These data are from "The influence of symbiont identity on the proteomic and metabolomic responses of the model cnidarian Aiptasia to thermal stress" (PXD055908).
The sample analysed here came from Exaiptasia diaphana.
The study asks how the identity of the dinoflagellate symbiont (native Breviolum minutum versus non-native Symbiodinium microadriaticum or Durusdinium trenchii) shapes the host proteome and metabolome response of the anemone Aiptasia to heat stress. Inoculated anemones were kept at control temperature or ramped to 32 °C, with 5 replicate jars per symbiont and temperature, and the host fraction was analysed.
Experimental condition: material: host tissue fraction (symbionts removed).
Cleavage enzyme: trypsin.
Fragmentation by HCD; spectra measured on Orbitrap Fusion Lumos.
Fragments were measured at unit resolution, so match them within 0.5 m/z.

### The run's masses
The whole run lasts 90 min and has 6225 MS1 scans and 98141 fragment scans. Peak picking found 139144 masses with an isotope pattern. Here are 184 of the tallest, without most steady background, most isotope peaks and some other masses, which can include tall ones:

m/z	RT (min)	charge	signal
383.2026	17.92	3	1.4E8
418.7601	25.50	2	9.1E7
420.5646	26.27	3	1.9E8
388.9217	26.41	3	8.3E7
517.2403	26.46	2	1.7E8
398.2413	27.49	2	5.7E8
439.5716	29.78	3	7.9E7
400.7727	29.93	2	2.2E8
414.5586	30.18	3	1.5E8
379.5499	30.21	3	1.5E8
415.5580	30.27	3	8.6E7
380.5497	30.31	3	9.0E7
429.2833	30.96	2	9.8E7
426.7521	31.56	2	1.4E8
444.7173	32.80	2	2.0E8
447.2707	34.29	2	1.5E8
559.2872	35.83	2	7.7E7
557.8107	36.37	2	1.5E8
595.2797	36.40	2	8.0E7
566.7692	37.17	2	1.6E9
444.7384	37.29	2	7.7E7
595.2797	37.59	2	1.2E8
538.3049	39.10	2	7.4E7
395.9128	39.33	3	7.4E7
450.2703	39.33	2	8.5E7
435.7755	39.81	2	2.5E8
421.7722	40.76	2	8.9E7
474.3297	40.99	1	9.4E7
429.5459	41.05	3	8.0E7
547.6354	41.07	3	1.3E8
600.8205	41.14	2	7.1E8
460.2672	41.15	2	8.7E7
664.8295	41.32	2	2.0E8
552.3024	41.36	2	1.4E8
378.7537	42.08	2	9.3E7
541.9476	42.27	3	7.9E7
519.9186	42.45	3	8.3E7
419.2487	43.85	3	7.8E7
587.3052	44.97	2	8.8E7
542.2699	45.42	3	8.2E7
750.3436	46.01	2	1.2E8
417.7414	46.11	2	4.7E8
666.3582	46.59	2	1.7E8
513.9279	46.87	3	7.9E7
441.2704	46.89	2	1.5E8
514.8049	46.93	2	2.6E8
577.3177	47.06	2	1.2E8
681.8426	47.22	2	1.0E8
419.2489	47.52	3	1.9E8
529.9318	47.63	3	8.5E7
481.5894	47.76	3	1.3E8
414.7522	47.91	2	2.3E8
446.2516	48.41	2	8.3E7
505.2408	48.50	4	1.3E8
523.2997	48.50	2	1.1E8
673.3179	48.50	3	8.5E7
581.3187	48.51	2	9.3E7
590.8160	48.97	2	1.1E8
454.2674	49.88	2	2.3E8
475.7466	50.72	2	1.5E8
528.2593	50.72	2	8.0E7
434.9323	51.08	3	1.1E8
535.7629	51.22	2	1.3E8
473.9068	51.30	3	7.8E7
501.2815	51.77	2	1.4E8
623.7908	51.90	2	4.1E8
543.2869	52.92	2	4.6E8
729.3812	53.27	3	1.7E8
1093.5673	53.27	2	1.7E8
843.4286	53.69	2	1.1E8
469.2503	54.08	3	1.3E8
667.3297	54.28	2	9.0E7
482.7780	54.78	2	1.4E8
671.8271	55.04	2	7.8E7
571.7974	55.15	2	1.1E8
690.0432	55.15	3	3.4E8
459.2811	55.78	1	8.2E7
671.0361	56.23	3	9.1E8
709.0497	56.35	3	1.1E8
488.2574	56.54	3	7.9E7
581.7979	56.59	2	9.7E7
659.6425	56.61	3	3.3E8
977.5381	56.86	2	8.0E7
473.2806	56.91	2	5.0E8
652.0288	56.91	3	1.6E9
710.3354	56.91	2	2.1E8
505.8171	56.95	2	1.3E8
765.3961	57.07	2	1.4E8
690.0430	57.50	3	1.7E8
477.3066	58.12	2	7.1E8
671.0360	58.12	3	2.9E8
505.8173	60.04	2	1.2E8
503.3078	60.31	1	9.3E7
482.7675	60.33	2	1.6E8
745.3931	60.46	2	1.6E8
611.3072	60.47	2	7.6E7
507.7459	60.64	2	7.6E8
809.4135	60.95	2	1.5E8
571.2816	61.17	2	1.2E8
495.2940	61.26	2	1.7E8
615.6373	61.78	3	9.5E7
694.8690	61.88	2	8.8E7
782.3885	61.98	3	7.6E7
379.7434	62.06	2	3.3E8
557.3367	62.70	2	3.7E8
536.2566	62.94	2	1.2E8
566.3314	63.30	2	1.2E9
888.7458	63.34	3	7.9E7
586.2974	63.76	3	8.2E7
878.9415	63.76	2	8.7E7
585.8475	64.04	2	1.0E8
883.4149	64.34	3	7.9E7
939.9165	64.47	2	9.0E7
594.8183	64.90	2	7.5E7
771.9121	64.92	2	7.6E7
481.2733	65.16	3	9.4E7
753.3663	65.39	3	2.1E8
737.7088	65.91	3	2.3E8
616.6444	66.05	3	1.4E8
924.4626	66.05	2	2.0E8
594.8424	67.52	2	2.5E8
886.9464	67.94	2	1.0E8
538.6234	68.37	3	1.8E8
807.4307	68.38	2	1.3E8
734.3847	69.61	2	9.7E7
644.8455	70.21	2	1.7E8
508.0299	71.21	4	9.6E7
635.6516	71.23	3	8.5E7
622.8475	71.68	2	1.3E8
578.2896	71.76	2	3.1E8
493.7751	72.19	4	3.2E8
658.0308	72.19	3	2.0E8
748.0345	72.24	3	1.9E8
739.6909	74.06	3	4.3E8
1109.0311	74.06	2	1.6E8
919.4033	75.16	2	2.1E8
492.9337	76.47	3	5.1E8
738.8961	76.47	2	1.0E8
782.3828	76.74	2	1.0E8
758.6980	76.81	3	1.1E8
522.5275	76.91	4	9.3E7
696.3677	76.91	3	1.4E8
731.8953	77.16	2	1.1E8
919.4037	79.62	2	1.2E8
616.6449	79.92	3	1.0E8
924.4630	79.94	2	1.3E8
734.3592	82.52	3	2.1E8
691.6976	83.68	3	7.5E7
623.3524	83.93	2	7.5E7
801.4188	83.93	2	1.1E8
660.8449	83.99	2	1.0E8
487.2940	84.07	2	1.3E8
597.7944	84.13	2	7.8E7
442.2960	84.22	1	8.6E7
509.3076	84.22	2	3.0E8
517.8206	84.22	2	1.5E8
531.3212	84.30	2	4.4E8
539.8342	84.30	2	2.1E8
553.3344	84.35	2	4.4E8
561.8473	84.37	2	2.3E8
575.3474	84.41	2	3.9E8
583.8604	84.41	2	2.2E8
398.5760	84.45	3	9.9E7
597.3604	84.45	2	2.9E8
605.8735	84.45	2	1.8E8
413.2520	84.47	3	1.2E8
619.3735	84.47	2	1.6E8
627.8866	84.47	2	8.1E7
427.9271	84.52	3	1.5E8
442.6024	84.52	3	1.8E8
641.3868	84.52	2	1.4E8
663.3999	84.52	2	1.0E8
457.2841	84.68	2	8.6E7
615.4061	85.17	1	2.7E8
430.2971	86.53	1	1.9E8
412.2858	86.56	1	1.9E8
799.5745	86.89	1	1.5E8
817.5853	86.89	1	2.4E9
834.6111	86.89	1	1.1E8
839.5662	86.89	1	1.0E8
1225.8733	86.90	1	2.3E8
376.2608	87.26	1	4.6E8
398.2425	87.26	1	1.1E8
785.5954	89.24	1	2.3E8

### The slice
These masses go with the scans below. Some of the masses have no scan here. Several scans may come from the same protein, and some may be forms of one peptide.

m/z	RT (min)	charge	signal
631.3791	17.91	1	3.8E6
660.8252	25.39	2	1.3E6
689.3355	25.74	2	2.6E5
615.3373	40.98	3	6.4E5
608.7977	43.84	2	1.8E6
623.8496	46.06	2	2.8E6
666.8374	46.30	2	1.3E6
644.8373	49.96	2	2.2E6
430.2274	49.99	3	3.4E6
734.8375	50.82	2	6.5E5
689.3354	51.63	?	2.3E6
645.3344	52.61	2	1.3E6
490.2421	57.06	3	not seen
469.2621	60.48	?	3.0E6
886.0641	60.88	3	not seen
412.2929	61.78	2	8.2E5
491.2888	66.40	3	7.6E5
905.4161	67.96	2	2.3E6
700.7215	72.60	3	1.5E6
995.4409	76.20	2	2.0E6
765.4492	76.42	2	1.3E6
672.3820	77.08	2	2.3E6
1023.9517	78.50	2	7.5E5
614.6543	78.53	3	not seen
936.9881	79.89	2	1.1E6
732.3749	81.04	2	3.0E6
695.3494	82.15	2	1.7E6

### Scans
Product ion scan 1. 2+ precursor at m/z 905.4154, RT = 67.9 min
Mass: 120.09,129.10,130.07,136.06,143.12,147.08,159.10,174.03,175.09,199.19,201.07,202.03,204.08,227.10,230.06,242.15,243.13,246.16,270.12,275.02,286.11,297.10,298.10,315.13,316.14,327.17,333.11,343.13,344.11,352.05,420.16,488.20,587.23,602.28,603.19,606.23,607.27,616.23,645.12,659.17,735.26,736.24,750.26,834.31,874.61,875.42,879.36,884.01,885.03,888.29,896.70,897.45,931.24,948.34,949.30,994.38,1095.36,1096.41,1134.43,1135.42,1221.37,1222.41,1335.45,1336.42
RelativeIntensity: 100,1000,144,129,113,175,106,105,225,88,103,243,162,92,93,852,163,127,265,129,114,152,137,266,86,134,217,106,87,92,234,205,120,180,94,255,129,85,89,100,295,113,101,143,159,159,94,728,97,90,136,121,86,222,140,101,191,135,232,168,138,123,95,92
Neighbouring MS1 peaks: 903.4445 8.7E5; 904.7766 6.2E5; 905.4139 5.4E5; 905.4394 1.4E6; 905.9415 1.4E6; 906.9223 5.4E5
Assigned peaks:
m/z 147.08: y1+ +K
m/z 246.16: y2+ +V
m/z 333.11: y3+ +S
m/z 420.16: y4+ +S
m/z 606.23: y5+ +W
m/z 735.26: y6+ +E
m/z 834.31: y7+ +V
m/z 948.34: y8+ +N
m/z 1134.43: y9+ +W
m/z 1221.37: y10+ +S
m/z 1335.45: y11+ +N
m/z 202.03: b2+ +NS
m/z 129.10: y1-H2O+
m/z 297.10: b3-H2O+
m/z 659.17: b6-NH3+
m/z 174.03: a2+
m/z 315.13: b3+ or y3-H2O+
m/z 159.10: immonium W
m/z 607.27: y5+ isotope
m/z 736.24: y6+ isotope
m/z 949.30: y8+ isotope
m/z 1135.42: y9+ isotope
m/z 1222.41: y10+ isotope
m/z 1336.42: y11+ isotope
Likeliest peptide: NSLC(cam)NSWNVEWSSVK (0.99)
Protein: NTR domain-containing protein (A0A913WY47)

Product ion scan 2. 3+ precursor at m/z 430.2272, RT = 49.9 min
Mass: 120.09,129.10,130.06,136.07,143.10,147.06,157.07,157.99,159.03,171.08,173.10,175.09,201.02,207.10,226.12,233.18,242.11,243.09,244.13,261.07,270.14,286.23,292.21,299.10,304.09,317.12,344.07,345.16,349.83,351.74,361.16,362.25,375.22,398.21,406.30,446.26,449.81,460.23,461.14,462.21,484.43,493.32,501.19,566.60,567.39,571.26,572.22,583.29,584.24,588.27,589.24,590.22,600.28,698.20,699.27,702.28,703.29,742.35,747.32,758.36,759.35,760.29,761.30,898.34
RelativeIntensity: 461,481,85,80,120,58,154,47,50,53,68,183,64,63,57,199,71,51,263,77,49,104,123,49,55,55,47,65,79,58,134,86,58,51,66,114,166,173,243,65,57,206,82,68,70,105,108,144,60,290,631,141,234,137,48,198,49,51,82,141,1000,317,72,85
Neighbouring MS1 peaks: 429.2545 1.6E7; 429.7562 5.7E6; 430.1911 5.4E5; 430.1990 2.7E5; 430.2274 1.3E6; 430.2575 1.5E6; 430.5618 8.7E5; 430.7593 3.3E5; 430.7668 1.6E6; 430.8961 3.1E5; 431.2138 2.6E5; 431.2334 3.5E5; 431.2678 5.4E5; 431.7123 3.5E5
Assigned peaks:
m/z 175.09: y1+ +R
m/z 375.22: y3+ +SI
m/z 446.26: y4+ +A
m/z 583.29: y5+ +H
m/z 292.21: y5++
m/z 698.20: y6+ +D
m/z 349.83: y6++
m/z 406.30: y7++ +L
m/z 898.34: y8+ +S
m/z 449.81: y8++
m/z 493.32: y9++ +S
m/z 157.07: b2+ +GV
m/z 304.09: b3+ +F
m/z 501.19: b10++
m/z 270.14: y2-H2O+
m/z 286.23: b3-H2O+
m/z 460.23: b5-H2O+
m/z 129.10: a2+
m/z 120.09: immonium F
m/z 584.24: y5+ isotope
m/z 699.27: y6+ isotope
Likeliest peptide: GVFSSLDHASIR (0.99)
Protein: Cytochrome c1, heme protein, mitochondrial (A0A913XGE4)

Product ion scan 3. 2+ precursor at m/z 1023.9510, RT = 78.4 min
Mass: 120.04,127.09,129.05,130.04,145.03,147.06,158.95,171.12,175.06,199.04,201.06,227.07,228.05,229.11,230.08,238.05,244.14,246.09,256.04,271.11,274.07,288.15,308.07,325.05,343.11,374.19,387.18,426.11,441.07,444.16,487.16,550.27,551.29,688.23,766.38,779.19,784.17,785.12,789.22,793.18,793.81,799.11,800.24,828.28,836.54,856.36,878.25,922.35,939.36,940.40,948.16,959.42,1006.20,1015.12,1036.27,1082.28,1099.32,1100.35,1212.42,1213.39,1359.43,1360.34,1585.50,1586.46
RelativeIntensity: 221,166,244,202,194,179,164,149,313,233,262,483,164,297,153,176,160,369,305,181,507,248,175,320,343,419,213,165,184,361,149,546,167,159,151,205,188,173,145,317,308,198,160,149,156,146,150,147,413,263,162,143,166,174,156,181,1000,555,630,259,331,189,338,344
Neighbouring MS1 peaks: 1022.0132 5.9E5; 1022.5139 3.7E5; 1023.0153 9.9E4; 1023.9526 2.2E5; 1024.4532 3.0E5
Assigned peaks:
m/z 175.06: y1+ +R
m/z 288.15: y2+ +L
m/z 387.18: y3+ +V
m/z 550.27: y4+ +Y
m/z 779.19: y6+ +ND
m/z 939.36: y7+ +C(cam)
m/z 1099.32: y8+ +C(cam)
m/z 1212.42: y9+ +L
m/z 1359.43: y10+ +F
m/z 1585.50: y12+ +PE
m/z 793.18: y12++
m/z 274.07: b2+ +(cam)-DT
m/z 688.23: b6+
m/z 271.11: y2-NH3+
m/z 922.35: y7-NH3+
m/z 1082.28: y8-NH3+
m/z 256.04: b2-H2O+
m/z 343.11: b3-H2O+
m/z 444.16: b4-H2O+
m/z 145.03: a1+
m/z 246.09: a2+
m/z 1015.12: precursor-H2O++
m/z 120.04: immonium F
m/z 551.29: y4+ isotope
m/z 940.40: y7+ isotope
m/z 1100.35: y8+ isotope
m/z 1213.39: y9+ isotope
m/z 1360.34: y10+ isotope
m/z 1586.46: y12+ isotope
Likeliest peptide: (cam)-DTSTPEFLC(cam)C(cam)NDYVLR (0.45); alternatively D(cam)TSTPEFLC(cam)C(cam)NDYVLR (0.25)
Too few site-determining ions to place the modification firmly.
Protein: NTR domain-containing protein (A0A913WY47), if the peptide is right

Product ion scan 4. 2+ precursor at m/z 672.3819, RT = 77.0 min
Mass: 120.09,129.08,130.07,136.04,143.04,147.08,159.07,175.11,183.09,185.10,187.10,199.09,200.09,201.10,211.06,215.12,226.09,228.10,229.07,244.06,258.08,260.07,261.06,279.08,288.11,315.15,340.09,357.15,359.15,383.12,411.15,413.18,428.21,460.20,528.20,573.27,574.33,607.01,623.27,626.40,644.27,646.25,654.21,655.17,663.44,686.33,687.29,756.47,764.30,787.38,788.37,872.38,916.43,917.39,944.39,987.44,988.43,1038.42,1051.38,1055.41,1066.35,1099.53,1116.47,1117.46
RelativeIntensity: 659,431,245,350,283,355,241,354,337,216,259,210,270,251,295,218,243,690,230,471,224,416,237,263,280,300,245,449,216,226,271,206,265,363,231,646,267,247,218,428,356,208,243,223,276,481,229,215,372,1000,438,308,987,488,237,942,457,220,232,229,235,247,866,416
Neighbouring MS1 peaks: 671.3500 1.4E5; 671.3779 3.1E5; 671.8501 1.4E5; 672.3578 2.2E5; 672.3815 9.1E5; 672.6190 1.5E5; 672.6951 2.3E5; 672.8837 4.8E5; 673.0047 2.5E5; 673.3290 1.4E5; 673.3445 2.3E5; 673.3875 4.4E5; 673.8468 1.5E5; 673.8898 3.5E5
Assigned peaks:
m/z 175.11: y1+ +R
m/z 288.11: y2+ +L
m/z 359.15: y3+ +A
m/z 460.20: y4+ +T
m/z 573.27: y5+ +L
m/z 686.33: y6+ +L
m/z 787.38: y7+ +T
m/z 916.43: y8+ +E
m/z 987.44: y9+ +A
m/z 1116.47: y10+ +E
m/z 228.10: b2+ +LN
m/z 357.15: b3+ +E
m/z 428.21: b4+ +A
m/z 1099.53: y10-NH3+
m/z 211.06: b2-NH3+
m/z 340.09: b3-NH3+
m/z 411.15: b4-NH3+
m/z 1038.42: b10-H2O+
m/z 200.09: a2+
m/z 663.44: precursor-H2O++
m/z 574.33: y5+ isotope
m/z 687.29: y6+ isotope
m/z 788.37: y7+ isotope
m/z 917.39: y8+ isotope
m/z 988.43: y9+ isotope
m/z 1117.46: y10+ isotope
Likeliest peptide: LNEAETLLTALR (0.99)
Protein: peptidylprolyl isomerase (A0A913YCR6)

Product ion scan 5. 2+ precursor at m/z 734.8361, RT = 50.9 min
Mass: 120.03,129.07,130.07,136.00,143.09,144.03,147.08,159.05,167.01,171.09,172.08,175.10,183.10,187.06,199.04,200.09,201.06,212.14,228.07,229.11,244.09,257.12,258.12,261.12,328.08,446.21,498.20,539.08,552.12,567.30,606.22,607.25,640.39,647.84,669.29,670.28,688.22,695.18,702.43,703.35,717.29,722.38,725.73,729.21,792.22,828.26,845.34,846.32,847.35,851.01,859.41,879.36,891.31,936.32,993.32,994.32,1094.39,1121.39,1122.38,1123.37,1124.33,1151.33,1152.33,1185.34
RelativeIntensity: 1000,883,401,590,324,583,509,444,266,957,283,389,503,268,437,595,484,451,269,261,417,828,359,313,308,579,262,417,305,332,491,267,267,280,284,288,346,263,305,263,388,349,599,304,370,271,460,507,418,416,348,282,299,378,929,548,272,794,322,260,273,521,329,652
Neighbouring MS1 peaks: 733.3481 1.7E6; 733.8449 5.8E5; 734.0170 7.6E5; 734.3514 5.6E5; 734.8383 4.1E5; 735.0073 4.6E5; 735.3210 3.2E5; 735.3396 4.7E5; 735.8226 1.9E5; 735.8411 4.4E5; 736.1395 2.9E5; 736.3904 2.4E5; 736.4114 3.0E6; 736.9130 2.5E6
Assigned peaks:
m/z 147.08: y1+ +K
m/z 261.12: y2+ +N
m/z 446.21: y4+ +GQ
m/z 606.22: y5+ +C(cam)
m/z 792.22: y6+ +W
m/z 879.36: y7+ +S
m/z 936.32: y8+ +G
m/z 993.32: y9+ +G
m/z 1094.39: y10+ +T
m/z 1151.33: y11+ +G
m/z 171.09: b2+ +IG
m/z 129.07: y1-H2O+
m/z 669.29: y13-H2O++
m/z 845.34: b9-H2O+
m/z 143.09: a2+
m/z 725.73: precursor-H2O++
m/z 120.03: immonium F
m/z 159.05: immonium W
m/z 994.32: y9+ isotope
m/z 1152.33: y11+ isotope
Likeliest peptide: IGFGTGGSWC(cam)GQNK (0.99)
Protein: Fibrinogen C-terminal domain-containing protein (A0A913XS20)

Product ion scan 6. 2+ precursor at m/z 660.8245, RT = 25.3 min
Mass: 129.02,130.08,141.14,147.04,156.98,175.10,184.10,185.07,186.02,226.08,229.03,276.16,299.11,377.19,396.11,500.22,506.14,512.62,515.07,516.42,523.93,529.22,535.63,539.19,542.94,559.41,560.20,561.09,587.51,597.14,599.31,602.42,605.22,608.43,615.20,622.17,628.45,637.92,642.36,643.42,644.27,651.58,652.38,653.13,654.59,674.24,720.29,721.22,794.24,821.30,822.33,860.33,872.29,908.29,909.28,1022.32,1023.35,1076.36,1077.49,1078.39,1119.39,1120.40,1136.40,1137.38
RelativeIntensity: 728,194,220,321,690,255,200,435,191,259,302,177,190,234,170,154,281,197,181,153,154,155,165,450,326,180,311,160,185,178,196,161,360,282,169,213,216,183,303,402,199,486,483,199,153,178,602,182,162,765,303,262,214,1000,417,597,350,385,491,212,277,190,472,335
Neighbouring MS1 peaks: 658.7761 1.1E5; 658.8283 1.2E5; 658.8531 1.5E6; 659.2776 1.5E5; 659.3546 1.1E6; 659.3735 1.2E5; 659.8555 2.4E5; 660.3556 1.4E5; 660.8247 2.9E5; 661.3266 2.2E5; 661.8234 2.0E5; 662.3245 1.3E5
Assigned peaks:
m/z 175.10: y1+ +R
m/z 276.16: y2+ +T
m/z 377.19: y3+ +T
m/z 506.14: y4+ +E
m/z 605.22: y5+ +V
m/z 720.29: y6+ +D
m/z 821.30: y7+ +T
m/z 908.29: y8+ +S
m/z 1022.32: y9+ +N
m/z 1136.40: y10+ +N
m/z 185.07: b2+ +AL
m/z 299.11: b3+ +N
m/z 500.22: b5+ +NS
m/z 1119.39: y10-NH3+
m/z 396.11: b4-NH3+
m/z 156.98: a2+ or y1-H2O+
m/z 651.58: precursor-H2O++
m/z 721.22: y6+ isotope
m/z 822.33: y7+ isotope
m/z 909.28: y8+ isotope
m/z 1023.35: y9+ isotope
m/z 1120.40: y10-NH3+ isotope
m/z 1137.38: y10+ isotope
Likeliest peptide: ALNNSTDVETTR (0.99)
Protein: Beta-catenin (A0A913WY16)

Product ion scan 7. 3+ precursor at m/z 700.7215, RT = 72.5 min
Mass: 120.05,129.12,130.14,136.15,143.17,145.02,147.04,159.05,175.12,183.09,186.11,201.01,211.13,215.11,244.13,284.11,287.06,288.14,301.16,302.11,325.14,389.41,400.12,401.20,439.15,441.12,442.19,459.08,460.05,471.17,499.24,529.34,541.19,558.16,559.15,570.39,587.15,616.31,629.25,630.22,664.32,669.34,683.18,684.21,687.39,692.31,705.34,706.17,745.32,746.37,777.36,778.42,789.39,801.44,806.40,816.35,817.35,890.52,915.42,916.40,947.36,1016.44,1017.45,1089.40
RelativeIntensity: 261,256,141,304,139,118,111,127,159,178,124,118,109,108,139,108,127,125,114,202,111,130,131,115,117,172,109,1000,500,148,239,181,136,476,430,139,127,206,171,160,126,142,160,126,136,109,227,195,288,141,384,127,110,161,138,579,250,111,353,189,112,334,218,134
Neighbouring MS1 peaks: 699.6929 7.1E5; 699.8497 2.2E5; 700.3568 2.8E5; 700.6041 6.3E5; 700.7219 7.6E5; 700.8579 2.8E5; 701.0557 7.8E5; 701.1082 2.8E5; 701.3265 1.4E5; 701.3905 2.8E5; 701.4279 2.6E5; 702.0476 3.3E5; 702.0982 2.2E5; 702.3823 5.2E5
Assigned peaks:
m/z 175.12: y1+ +R
m/z 288.14: y2+ +L
m/z 401.20: y3+ +I
m/z 529.34: y4+ +Q
m/z 616.31: y5+ +S
m/z 745.32: y6+ +E
m/z 816.35: y7+ +A
m/z 915.42: y8+ +V
m/z 1016.44: y9+ +T
m/z 801.44: y14++
m/z 186.11: b2+ +GK
m/z 301.16: b3+ +D
m/z 400.12: b4+ +V
m/z 499.24: b5+ +V
m/z 692.31: b7-NH3+
m/z 806.40: b8-NH3+
m/z 669.34: b13-H2O++
m/z 777.36: b15-H2O++
m/z 471.17: a5+
m/z 201.01: y3++ or b4++
m/z 120.05: immonium F
m/z 746.37: y6+ isotope
m/z 817.35: y7+ isotope
m/z 916.40: y8+ isotope
m/z 1017.45: y9+ isotope
Likeliest peptide: GKDVVPLNNFTVAESQILR (0.99)
Protein: non-specific serine/threonine protein kinase (A0A913XLC6)

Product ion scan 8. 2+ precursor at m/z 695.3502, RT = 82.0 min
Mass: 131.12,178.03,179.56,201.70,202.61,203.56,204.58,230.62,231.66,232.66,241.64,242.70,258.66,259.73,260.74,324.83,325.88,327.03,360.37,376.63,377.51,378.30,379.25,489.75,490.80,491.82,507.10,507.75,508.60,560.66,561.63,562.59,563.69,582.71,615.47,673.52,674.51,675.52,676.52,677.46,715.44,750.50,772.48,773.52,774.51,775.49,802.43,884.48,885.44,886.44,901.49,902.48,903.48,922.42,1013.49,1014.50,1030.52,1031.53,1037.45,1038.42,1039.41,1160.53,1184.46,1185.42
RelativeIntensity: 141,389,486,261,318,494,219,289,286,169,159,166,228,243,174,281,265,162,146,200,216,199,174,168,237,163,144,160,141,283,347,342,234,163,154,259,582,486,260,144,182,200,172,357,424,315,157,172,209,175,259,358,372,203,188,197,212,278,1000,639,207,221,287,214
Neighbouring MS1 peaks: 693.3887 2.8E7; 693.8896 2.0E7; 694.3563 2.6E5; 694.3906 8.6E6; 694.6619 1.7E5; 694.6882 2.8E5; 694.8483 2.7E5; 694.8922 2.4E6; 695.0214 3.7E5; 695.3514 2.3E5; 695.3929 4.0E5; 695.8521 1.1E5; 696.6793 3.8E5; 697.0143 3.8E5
Assigned peaks: no ion series assigned
Likeliest peptide: unidentified

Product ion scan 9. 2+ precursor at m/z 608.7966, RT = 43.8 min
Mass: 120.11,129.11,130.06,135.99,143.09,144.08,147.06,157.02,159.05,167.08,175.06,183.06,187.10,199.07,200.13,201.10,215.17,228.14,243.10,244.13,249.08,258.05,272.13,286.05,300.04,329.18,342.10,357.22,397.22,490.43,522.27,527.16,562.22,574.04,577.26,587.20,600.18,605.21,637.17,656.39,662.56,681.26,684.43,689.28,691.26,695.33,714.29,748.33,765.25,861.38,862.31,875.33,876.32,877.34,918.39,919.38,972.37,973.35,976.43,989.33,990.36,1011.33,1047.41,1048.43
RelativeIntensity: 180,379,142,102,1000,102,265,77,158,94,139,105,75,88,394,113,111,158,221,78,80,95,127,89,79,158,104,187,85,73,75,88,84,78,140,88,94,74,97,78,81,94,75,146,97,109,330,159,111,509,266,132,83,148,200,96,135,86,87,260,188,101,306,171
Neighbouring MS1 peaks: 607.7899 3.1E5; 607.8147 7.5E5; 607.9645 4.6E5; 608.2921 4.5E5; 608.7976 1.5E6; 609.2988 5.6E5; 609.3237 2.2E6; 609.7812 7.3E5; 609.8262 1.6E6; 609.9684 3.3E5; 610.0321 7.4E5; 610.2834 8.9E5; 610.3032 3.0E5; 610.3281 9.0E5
Assigned peaks:
m/z 147.06: y1+ +K
m/z 397.22: y3+ +SY
m/z 689.28: y5+ +YE
m/z 875.33: y7+ +SV
m/z 989.33: y8+ +N
m/z 228.14: b2+ +NL
m/z 342.10: b3+ +N
m/z 691.26: b6+ +SVY
m/z 129.11: y1-H2O+
m/z 972.37: y8-NH3+
m/z 200.13: a2+
m/z 135.99: immonium Y
m/z 876.32: y7+ isotope
m/z 973.35: y8-NH3+ isotope
m/z 990.36: y8+ isotope
Likeliest peptide: NLNSVYESYK (0.90)
Protein: Uncharacterized protein (A0A913YIT2)

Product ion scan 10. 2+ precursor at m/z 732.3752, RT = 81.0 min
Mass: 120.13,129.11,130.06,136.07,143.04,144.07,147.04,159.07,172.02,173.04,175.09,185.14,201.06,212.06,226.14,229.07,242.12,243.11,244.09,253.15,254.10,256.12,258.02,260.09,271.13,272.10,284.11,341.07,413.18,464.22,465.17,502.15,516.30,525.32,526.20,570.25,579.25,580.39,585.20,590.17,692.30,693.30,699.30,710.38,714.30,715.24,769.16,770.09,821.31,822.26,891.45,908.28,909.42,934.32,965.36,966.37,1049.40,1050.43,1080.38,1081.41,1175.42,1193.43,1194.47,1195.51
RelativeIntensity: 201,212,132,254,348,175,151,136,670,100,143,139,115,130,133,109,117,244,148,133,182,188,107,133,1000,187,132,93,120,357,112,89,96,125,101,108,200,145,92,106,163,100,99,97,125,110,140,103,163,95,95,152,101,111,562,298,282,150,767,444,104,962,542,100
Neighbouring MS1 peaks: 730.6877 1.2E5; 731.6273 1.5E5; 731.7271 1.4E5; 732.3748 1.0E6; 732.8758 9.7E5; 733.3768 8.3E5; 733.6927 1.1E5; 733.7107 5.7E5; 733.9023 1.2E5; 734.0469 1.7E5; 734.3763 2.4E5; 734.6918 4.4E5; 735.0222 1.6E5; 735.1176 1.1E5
Assigned peaks:
m/z 147.04: y1+ +K
m/z 260.09: y2+ +L
m/z 464.22: y4+ +GF
m/z 579.25: y5+ +D
m/z 692.30: y6+ +L
m/z 821.31: y7+ +E
m/z 908.28: y8+ +S
m/z 965.36: y9+ +G
m/z 1080.38: y10+ +D
m/z 1193.43: y11+ +L
m/z 172.02: b2+ +NG
m/z 271.13: b3+ +V
m/z 242.12: y2-H2O+
m/z 254.10: b3-NH3+
m/z 243.11: a3+ or y2-NH3+
m/z 120.13: immonium F
m/z 465.17: y4+ isotope
m/z 822.26: y7+ isotope
m/z 909.42: y8+ isotope
m/z 966.37: y9+ isotope
m/z 1081.41: y10+ isotope
m/z 1194.47: y11+ isotope
Likeliest peptide: NGVLDGSELDGFLK (0.99)
Protein: EF-hand domain-containing protein (A0A913XKH3)

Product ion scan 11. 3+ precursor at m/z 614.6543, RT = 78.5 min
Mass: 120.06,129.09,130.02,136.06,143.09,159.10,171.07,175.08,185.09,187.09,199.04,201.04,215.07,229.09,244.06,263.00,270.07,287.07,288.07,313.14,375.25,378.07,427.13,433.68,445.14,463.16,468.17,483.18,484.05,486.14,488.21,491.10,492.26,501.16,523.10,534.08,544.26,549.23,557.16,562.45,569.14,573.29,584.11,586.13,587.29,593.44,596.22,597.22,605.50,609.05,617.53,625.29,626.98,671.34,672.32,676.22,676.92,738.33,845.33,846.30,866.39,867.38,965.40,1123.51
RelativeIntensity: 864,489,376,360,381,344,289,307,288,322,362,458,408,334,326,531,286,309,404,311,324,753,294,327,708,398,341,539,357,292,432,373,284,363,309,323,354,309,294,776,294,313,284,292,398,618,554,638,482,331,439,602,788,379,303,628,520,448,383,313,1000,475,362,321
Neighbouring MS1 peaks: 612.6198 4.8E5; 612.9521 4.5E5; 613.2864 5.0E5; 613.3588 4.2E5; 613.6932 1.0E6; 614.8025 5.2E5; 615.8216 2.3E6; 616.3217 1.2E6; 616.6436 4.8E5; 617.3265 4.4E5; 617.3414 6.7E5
Assigned peaks:
m/z 175.08: y1+ +R
m/z 375.25: y3+ +LS
m/z 488.21: y4+ +I
m/z 625.29: y5+ +H
m/z 738.33: y6+ +L
m/z 866.39: y8+ +GA
m/z 433.68: y8++
m/z 483.18: y9++ +V
m/z 534.08: y10++ +T
m/z 1123.51: y11+ +G
m/z 562.45: y11++
m/z 626.98: y12++ +E
m/z 676.22: y13++ +V
m/z 263.00: b2+ +M(ox)D
m/z 378.07: b3+ +D
m/z 491.10: b4+ +I
m/z 867.38: y8+ isotope
Likeliest peptide: M(ox)DDIVEGTVGALHILSR (0.99)
Protein: Beta-catenin (A0A913WY16)

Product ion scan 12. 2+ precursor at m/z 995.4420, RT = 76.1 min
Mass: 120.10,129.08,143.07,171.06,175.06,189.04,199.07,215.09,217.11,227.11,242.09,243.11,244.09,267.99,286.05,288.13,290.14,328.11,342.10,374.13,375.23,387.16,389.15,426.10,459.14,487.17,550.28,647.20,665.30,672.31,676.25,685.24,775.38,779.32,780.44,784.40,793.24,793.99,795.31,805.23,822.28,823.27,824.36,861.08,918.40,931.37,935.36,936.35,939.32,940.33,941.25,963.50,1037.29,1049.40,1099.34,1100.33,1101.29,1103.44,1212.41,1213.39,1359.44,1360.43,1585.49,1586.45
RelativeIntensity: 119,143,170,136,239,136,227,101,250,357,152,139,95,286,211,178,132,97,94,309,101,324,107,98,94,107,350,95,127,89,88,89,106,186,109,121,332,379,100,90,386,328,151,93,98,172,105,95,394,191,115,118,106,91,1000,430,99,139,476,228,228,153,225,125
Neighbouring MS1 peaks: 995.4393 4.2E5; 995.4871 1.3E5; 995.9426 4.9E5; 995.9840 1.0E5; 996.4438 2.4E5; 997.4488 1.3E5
Assigned peaks:
m/z 175.06: y1+ +R
m/z 288.13: y2+ +L
m/z 387.16: y3+ +V
m/z 665.30: y5+ +DY
m/z 779.32: y6+ +N
m/z 939.32: y7+ +C(cam)
m/z 1099.34: y8+ +C(cam)
m/z 1212.41: y9+ +L
m/z 1359.44: y10+ +F
m/z 793.24: y12++ +PE
m/z 217.11: b2+ +DT
m/z 647.20: y5-H2O+
m/z 784.40: y12-H2O++
m/z 199.07: b2-H2O+
m/z 286.05: b3-H2O+
m/z 189.04: a2+
m/z 550.28: y4+ or y8++
m/z 1585.49: b13-H2O+ or y12+
m/z 120.10: immonium F
m/z 780.44: y6+ isotope
m/z 940.33: y7+ isotope
m/z 1100.33: y8+ isotope
m/z 1213.39: y9+ isotope
m/z 1360.43: y10+ isotope
Likeliest peptide: DTSTPEFLC(cam)C(cam)NDYVLR (0.99)
Protein: NTR domain-containing protein (A0A913WY47)

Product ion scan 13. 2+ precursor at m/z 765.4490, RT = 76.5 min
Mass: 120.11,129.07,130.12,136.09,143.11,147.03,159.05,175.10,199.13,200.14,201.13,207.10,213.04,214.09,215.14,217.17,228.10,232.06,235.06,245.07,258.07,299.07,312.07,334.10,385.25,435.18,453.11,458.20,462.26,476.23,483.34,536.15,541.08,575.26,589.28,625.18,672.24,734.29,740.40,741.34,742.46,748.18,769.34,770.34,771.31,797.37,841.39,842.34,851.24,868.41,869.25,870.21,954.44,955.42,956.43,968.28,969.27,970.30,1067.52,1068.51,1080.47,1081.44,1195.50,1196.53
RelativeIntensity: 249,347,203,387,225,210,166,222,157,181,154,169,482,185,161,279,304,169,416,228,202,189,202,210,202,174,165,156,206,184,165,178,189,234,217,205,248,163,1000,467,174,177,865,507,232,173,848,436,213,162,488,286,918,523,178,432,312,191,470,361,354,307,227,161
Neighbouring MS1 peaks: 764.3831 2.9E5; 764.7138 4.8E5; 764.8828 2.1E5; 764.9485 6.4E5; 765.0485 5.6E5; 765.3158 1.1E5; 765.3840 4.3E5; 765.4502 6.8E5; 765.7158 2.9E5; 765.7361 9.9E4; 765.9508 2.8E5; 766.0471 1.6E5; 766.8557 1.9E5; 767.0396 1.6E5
Assigned peaks:
m/z 175.10: y1+ +R
m/z 458.20: y4+ +VLA
m/z 740.40: y7+ +PAN
m/z 841.39: y8+ +T
m/z 954.44: y9+ +L
m/z 1067.52: y10+ +L
m/z 1195.50: y11+ +Q
m/z 235.06: b2+ +YA
m/z 334.10: b3+ +V
m/z 462.26: b4+ +Q
m/z 575.26: b5+ +L
m/z 228.10: y2-H2O+
m/z 868.41: b8-H2O+
m/z 207.10: a2+
m/z 741.34: y7+ isotope
m/z 842.34: y8+ isotope
m/z 955.42: y9+ isotope
m/z 1068.51: y10+ isotope
m/z 1196.53: y11+ isotope
Likeliest peptide: YAVQLLTPANVLAR selected as M+1 (0.99)
Protein: RuvB-like helicase (A0A913Y333)

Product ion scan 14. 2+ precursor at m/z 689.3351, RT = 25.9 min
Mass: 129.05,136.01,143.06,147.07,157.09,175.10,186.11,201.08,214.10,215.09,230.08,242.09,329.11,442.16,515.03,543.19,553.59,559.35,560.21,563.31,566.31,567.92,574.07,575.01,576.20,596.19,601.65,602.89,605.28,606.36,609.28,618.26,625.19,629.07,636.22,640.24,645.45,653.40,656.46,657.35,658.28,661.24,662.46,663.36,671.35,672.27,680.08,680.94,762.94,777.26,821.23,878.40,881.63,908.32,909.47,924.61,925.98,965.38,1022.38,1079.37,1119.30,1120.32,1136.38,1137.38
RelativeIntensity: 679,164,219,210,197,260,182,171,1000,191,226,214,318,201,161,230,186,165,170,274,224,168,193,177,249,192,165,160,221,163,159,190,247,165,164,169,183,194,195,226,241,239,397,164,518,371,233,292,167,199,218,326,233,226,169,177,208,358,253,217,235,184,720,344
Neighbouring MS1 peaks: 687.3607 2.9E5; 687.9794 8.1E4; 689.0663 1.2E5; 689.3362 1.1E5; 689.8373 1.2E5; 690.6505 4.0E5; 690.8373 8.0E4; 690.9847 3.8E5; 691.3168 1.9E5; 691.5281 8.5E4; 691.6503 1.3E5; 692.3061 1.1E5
Relative to scan 6, this peptide measures about 57.02 Da heavier. Shared peaks include scan 6's y1+, y5+, y7+, y8+, y9+ and y10+. Moved by the same mass: scan 6's b2+ to 242.09.
Assigned peaks:
m/z 175.10: y1+ +R
m/z 605.28: y5+
m/z 821.23: y7+ +TD
m/z 908.32: y8+ +S
m/z 1022.38: y9+ +N
m/z 1136.38: y10+ +N
m/z 129.05: b1+ +(cam)-A
m/z 242.09: b2+ +L
m/z 658.28: b6+
m/z 157.09: y1-H2O+
m/z 640.24: b6-H2O+
m/z 214.10: a2+
m/z 442.16: a4+
m/z 909.47: y8+ isotope
m/z 1137.38: y10+ isotope
Likeliest peptide: (cam)-ALNNSTDVETTR (0.50); alternatively ALNNSTDVE(cam)TTR (0.30)
Too few site-determining ions to place the modification firmly.
Protein: Beta-catenin (A0A913WY16), if the peptide is right

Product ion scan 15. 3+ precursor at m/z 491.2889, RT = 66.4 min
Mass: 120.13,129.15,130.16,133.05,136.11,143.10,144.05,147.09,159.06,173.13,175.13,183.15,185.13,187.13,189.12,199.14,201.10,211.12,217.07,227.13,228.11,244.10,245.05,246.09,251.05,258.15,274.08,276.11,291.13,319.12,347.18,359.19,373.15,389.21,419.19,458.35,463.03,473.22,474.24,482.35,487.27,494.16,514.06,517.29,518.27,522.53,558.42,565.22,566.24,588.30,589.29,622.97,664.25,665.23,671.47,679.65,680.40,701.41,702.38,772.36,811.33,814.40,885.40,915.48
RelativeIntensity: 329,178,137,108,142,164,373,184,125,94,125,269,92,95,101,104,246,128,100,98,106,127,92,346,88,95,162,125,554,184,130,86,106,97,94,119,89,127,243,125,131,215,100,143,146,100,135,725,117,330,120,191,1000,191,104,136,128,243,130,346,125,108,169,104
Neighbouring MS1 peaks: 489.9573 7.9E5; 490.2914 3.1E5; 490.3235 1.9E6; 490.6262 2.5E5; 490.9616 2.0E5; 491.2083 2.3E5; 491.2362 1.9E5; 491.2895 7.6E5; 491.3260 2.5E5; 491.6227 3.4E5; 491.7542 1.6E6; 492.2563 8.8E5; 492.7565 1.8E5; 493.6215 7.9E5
Relative to scan 4, the neutral mass is about 128.10 Da heavier. Recurring here: that scan's b2+. Moved by the same mass: scan 4's y3+ to 487.27 (y4+ here), y4+ to 588.30 (y5+ here), y5+ to 701.41 (y6+ here), y6+ to 814.40 (y7+ here), y7+ to 915.48 (y8+ here).
Assigned peaks:
m/z 147.09: y1+ +K
m/z 487.27: y4+ +ALR
m/z 588.30: y5+ +T
m/z 701.41: y6+ +L
m/z 814.40: y7+ +L
m/z 915.48: y8+ +T
m/z 458.35: y8++
m/z 558.42: y10++ +AE
m/z 622.97: y11++ +E
m/z 228.11: b2+ +LN
m/z 589.29: y5+ isotope
m/z 702.38: y6+ isotope
Likeliest peptide: LNEAETLLTALRK (0.99)
Protein: peptidylprolyl isomerase (A0A913YCR6)

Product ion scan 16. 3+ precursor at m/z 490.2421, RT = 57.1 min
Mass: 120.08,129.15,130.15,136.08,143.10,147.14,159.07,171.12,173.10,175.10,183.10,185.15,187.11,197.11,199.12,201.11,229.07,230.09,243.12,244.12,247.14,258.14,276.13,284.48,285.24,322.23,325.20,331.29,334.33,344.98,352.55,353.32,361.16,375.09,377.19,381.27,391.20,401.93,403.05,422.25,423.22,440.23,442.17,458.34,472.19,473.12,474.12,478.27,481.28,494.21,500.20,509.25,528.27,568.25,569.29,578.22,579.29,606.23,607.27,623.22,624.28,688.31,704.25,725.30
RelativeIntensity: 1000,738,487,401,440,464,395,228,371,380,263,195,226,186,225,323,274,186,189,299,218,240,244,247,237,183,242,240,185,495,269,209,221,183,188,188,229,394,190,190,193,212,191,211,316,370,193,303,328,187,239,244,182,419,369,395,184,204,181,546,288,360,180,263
Assigned peaks: no ion series assigned
Likeliest peptide: not identified

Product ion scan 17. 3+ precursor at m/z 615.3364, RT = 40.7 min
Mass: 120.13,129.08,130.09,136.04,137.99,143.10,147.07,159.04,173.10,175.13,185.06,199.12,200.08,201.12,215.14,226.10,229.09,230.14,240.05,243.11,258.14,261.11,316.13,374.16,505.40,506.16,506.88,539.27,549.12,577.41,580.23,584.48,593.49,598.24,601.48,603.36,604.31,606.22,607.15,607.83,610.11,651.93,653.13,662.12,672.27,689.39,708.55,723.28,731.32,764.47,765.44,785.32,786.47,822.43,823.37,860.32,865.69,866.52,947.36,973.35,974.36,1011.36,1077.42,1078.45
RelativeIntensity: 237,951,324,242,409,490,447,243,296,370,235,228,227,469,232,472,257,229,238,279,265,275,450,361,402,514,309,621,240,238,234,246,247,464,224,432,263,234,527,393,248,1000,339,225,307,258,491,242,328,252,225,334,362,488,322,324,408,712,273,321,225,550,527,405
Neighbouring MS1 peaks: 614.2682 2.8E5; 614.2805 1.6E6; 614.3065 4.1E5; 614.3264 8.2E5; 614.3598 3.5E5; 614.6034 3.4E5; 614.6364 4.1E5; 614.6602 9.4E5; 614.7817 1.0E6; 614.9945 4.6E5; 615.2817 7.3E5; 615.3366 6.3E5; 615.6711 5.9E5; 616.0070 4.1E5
Assigned peaks:
m/z 175.13: y1+ +R
m/z 689.39: y6+
m/z 1077.42: y9+ +PYK
m/z 539.27: y9++
m/z 603.36: y10++ +K
m/z 651.93: y11++ +P
m/z 708.55: y12++ +L
m/z 822.43: y14++ +DI
m/z 201.12: b2+ +LS
m/z 316.13: b3+ +D
m/z 764.47: b13++
m/z 229.09: y2-NH3+
m/z 173.10: a2+
m/z 159.04: y3++ or b3++
m/z 136.04: immonium Y
m/z 1078.45: y9+ isotope
Likeliest peptide: LSDILPKPYKNEEAAR (0.99)
Protein: Cytochrome c1, heme protein, mitochondrial (A0A913XGE4)

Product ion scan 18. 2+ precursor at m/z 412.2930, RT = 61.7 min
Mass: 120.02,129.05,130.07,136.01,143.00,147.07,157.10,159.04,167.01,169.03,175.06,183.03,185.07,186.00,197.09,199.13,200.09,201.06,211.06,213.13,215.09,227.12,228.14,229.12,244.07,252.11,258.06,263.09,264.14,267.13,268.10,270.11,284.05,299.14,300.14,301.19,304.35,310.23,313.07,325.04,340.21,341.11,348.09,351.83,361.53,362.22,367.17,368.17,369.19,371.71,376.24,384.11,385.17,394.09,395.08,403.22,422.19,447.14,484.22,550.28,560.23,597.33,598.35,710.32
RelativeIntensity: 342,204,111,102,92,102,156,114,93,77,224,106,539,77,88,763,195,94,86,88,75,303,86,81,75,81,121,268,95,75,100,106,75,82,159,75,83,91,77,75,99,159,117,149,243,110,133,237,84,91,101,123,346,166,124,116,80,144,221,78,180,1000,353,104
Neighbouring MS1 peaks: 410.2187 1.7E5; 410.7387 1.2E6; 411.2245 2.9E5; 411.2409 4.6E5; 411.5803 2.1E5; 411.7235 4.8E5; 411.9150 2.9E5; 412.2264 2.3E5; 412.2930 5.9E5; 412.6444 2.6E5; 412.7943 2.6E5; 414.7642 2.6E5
Assigned peaks:
m/z 175.06: y1+ +R
m/z 385.17: y3+ +PL
m/z 484.22: y4+ +V
m/z 597.33: y5+ +L
m/z 299.14: y5++
m/z 710.32: y6+ +I
m/z 227.12: b2+ +LI
m/z 340.21: b3+ +L
m/z 270.11: y2-H2O+
m/z 367.17: y3-H2O+
m/z 368.17: y3-NH3+
m/z 422.19: b4-NH3+
m/z 199.13: a2+
m/z 403.22: precursor-H2O++
m/z 369.19: y3-NH3+ isotope
m/z 598.35: y5+ isotope
Likeliest peptide: LILVPLR (0.95)
Protein: Kinesin motor domain-containing protein (A0A913YKP4)

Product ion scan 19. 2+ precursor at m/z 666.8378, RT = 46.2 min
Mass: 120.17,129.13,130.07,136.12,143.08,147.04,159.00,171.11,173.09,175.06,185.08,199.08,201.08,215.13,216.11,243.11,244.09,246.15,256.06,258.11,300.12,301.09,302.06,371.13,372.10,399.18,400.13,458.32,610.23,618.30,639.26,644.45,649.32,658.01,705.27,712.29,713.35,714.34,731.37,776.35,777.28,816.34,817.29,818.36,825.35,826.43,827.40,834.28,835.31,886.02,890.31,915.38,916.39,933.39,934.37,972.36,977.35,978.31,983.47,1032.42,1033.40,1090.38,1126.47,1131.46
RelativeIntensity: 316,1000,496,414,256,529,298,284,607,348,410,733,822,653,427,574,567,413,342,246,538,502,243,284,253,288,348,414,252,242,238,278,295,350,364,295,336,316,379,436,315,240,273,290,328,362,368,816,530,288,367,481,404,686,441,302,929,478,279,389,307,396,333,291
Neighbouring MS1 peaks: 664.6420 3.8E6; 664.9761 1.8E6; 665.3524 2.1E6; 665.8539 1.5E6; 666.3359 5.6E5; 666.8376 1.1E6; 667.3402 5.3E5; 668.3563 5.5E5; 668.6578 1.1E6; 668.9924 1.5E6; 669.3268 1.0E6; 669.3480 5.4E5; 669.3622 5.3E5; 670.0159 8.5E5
Assigned peaks:
m/z 147.04: y1+ +K
m/z 731.37: y7+
m/z 818.36: y8+ +S
m/z 915.38: y9+ +P
m/z 458.32: y9++
m/z 972.36: y10+ +G
m/z 129.13: y1-H2O+
m/z 199.08: b2-H2O+
m/z 256.06: b3-H2O+
m/z 400.13: b5-H2O+
m/z 246.15: a3+
m/z 658.01: precursor-H2O++
Likeliest peptide: (ac)-SSGSGPSGEATIIK (0.90)
Protein: non-specific serine/threonine protein kinase (A0A913XLC6)

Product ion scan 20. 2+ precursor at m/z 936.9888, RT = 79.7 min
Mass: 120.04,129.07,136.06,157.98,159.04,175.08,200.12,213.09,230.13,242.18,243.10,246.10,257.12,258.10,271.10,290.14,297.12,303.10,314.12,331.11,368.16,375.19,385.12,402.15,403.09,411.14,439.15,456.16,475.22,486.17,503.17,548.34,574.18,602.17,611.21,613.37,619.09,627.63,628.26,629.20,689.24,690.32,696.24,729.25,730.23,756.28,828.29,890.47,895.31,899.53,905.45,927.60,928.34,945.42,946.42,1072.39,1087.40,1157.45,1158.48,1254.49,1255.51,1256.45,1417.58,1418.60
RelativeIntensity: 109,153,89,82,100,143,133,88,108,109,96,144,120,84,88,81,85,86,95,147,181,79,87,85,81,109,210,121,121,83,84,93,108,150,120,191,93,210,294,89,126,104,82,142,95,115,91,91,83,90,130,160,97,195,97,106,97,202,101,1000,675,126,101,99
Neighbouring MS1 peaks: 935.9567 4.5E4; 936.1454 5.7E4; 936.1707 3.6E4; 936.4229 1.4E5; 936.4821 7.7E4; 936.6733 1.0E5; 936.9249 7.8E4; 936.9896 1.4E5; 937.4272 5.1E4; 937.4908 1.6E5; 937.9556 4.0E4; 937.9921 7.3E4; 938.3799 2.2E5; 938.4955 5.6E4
Assigned peaks:
m/z 175.08: y1+ +R
m/z 246.10: y2+ +A
m/z 945.42: y8+
m/z 1157.45: y10+ +PD
m/z 1254.49: y11+ +P
m/z 1417.58: y12+ +Y
m/z 257.12: b3+ +AAN
m/z 385.12: b5+ +AG
m/z 456.16: b6+ +A
m/z 928.34: b10+
m/z 368.16: b5-NH3+
m/z 439.15: b6-NH3+
m/z 602.17: b7-NH3+
m/z 136.06: immonium Y
m/z 946.42: y8+ isotope
m/z 1158.48: y10+ isotope
m/z 1255.51: y11+ isotope
m/z 1418.60: y12+ isotope
Likeliest peptide: AANAGAYPPDLSLIC(cam)LAR (0.90)
Protein: Cytochrome c1, heme protein, mitochondrial (A0A913XGE4)

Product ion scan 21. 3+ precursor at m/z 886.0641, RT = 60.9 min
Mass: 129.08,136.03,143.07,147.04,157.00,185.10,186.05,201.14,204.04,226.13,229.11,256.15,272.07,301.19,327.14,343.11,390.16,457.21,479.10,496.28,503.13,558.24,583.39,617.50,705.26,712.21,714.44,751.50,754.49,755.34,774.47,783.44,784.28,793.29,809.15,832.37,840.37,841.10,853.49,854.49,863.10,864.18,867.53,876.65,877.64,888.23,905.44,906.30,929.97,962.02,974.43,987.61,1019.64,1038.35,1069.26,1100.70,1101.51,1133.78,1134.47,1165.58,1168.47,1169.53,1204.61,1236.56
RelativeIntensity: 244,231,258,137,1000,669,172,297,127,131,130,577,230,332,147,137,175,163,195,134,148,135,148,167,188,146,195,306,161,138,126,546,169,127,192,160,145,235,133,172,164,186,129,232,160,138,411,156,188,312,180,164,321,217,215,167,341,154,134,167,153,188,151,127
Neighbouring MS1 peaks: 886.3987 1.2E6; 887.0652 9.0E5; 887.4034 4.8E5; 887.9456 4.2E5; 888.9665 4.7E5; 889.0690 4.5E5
Assigned peaks:
m/z 147.04: y1+ +K
m/z 204.04: y2+ +G
m/z 301.19: y3+ +P
m/z 457.21: y4+ +R
m/z 558.24: y5+ +T
m/z 705.26: y6+ +F
m/z 1038.35: y9+ +GEM(ox)
m/z 783.44: y14++
m/z 841.10: y15++ +D
m/z 905.44: y16++ +E
m/z 962.02: y17++ +I
m/z 1019.64: y18++ +D
m/z 1165.58: y20++ +EY
m/z 1236.56: y22++ +AA
m/z 185.10: b2+ +AI
m/z 256.15: b3+ +A
m/z 327.14: b4+ +A
m/z 129.08: y1-H2O+
m/z 774.47: y14-H2O++
m/z 1169.53: b21-H2O++
m/z 157.00: a2+
m/z 229.11: y4++ or b5++
m/z 1100.70: b20++ or y19++
m/z 136.03: immonium Y
Likeliest peptide: AIAAEYDIEDGPDEEGEM(ox)FTRPGK (0.99)
Protein: Cytochrome c1, heme protein, mitochondrial (A0A913XGE4)

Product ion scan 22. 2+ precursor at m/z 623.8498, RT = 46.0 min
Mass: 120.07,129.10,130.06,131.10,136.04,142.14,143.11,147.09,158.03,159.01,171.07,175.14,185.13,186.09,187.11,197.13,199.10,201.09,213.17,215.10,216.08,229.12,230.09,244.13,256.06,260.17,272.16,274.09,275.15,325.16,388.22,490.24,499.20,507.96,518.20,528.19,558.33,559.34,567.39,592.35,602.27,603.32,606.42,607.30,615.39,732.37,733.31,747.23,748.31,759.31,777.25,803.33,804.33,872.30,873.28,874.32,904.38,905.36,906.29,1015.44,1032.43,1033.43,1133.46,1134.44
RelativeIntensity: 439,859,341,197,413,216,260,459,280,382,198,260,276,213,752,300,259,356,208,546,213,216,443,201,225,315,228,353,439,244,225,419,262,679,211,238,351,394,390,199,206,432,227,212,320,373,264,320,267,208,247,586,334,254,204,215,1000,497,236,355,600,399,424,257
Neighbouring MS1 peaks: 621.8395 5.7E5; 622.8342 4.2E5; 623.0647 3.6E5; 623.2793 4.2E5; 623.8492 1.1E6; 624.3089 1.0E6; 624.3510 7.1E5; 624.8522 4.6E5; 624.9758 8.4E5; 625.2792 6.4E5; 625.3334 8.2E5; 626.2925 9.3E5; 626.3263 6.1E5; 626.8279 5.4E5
Assigned peaks:
m/z 147.09: y1+ +K
m/z 260.17: y2+ +L
m/z 490.24: y4+ +TE
m/z 603.32: y5+ +L
m/z 732.37: y6+ +E
m/z 803.33: y7+ +A
m/z 904.38: y8+ +T
m/z 1032.43: y9+ +Q
m/z 1133.46: y10+ +T
m/z 567.39: y10++
m/z 215.10: b2+ +IT
m/z 129.10: y1-H2O+
m/z 197.13: b2-H2O+
m/z 325.16: b3-H2O+
m/z 187.11: a2+
m/z 804.33: y7+ isotope
m/z 905.36: y8+ isotope
m/z 1033.43: y9+ isotope
m/z 1134.44: y10+ isotope
Likeliest peptide: ITQTAELTELK (0.99)
Protein: peptidylprolyl isomerase (A0A913YCR6)

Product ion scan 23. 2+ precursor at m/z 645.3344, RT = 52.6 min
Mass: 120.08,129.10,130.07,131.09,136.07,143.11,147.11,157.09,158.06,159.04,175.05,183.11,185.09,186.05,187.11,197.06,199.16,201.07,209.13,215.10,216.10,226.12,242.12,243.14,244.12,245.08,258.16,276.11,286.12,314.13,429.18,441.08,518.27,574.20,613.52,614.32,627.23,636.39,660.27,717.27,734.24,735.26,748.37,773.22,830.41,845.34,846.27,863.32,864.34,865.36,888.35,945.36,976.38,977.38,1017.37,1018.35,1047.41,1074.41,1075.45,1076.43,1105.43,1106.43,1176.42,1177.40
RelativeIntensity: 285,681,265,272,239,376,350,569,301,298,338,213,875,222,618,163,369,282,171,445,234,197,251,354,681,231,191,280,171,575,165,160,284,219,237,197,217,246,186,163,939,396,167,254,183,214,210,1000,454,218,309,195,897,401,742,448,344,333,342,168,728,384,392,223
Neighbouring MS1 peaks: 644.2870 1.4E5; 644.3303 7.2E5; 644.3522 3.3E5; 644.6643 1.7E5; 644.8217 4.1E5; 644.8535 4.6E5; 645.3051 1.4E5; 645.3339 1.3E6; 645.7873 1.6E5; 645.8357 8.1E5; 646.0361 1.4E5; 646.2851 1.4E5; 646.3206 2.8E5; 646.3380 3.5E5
Assigned peaks:
m/z 175.05: y1+ +R
m/z 276.11: y2+ +T
m/z 518.27: y4+ +LE
m/z 734.24: y6+ +SE
m/z 863.32: y7+ +E
m/z 976.38: y8+ +L
m/z 1105.43: y9+ +E
m/z 1176.42: y10+ +A
m/z 185.09: b2+ +IA
m/z 314.13: b3+ +E
m/z 258.16: y2-H2O+
m/z 717.27: y6-NH3+
m/z 845.34: y7-H2O+
m/z 157.09: a2+
m/z 286.12: a3+
m/z 636.39: precursor-H2O++
m/z 735.26: y6+ isotope
m/z 864.34: y7+ isotope
m/z 977.38: y8+ isotope
m/z 1106.43: y9+ isotope
m/z 1177.40: y10+ isotope
Likeliest peptide: IAELESELETR (0.99)
Protein: peptidylprolyl isomerase (A0A913YCR6)

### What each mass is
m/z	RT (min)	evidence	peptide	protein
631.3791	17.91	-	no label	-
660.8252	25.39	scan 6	ALNNSTDVETTR	Beta-catenin (A0A913WY16)
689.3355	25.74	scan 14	(cam)-ALNNSTDVETTR (uncertain)	Beta-catenin (A0A913WY16), if the peptide is right
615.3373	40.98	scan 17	LSDILPKPYKNEEAAR	Cytochrome c1, heme protein, mitochondrial (A0A913XGE4)
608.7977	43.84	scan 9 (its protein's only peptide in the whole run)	NLNSVYESYK	Uncharacterized protein (A0A913YIT2) (rests on one peptide)
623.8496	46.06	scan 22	ITQTAELTELK	peptidylprolyl isomerase (A0A913YCR6)
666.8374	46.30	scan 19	(ac)-SSGSGPSGEATIIK	non-specific serine/threonine protein kinase (A0A913XLC6)
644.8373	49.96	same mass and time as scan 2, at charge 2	GVFSSLDHASIR	Cytochrome c1, heme protein, mitochondrial (A0A913XGE4)
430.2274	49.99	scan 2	GVFSSLDHASIR	Cytochrome c1, heme protein, mitochondrial (A0A913XGE4)
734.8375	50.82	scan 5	IGFGTGGSWC(cam)GQNK	Fibrinogen C-terminal domain-containing protein (A0A913XS20)
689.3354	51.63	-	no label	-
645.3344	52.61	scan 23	IAELESELETR	peptidylprolyl isomerase (A0A913YCR6)
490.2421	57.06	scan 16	no label	-
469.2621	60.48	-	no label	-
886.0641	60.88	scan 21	AIAAEYDIEDGPDEEGEM(ox)FTRPGK	Cytochrome c1, heme protein, mitochondrial (A0A913XGE4)
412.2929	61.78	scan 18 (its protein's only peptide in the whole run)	LILVPLR	Kinesin motor domain-containing protein (A0A913YKP4) (rests on one peptide)
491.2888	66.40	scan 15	LNEAETLLTALRK	peptidylprolyl isomerase (A0A913YCR6)
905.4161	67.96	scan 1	NSLC(cam)NSWNVEWSSVK	NTR domain-containing protein (A0A913WY47)
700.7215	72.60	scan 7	GKDVVPLNNFTVAESQILR	non-specific serine/threonine protein kinase (A0A913XLC6)
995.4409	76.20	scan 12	DTSTPEFLC(cam)C(cam)NDYVLR	NTR domain-containing protein (A0A913WY47)
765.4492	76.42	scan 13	YAVQLLTPANVLAR selected as M+1	RuvB-like helicase (A0A913Y333)
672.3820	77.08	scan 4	LNEAETLLTALR	peptidylprolyl isomerase (A0A913YCR6)
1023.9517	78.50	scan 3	(cam)-DTSTPEFLC(cam)C(cam)NDYVLR (only a guess)	NTR domain-containing protein (A0A913WY47), if the peptide is right
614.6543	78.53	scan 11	M(ox)DDIVEGTVGALHILSR	Beta-catenin (A0A913WY16)
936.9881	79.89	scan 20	AANAGAYPPDLSLIC(cam)LAR	Cytochrome c1, heme protein, mitochondrial (A0A913XGE4)
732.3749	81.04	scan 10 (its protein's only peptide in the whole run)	NGVLDGSELDGFLK	EF-hand domain-containing protein (A0A913XKH3) (rests on one peptide)
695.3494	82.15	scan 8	no label	-

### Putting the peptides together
- Scans 1 and 12: 2 peptides of NTR domain-containing protein (A0A913WY47). These scans cover residues 27-42 and 122-136 of its 175 residues. Scan 3 may belong here too.
- Scans 2, 17, 20 and 21: 4 peptides of Cytochrome c1, heme protein, mitochondrial (A0A913XGE4). These scans cover residues 79-90 and 126-183 of its 306 residues.
- Scans 4, 15, 22 and 23: 4 peptides of peptidylprolyl isomerase (A0A913YCR6). These scans cover residues 794-804, 807-819 and 948-958 of its 1442 residues.
- Scans 6 and 11: 2 peptides of Beta-catenin (A0A913WY16). These scans cover residues 191-202 and 552-568 of its 742 residues. Scan 14 may belong here too.
- Scans 7 and 19: 2 peptides of non-specific serine/threonine protein kinase (A0A913XLC6). These scans cover residues 2-15 and 51-69 of its 468 residues.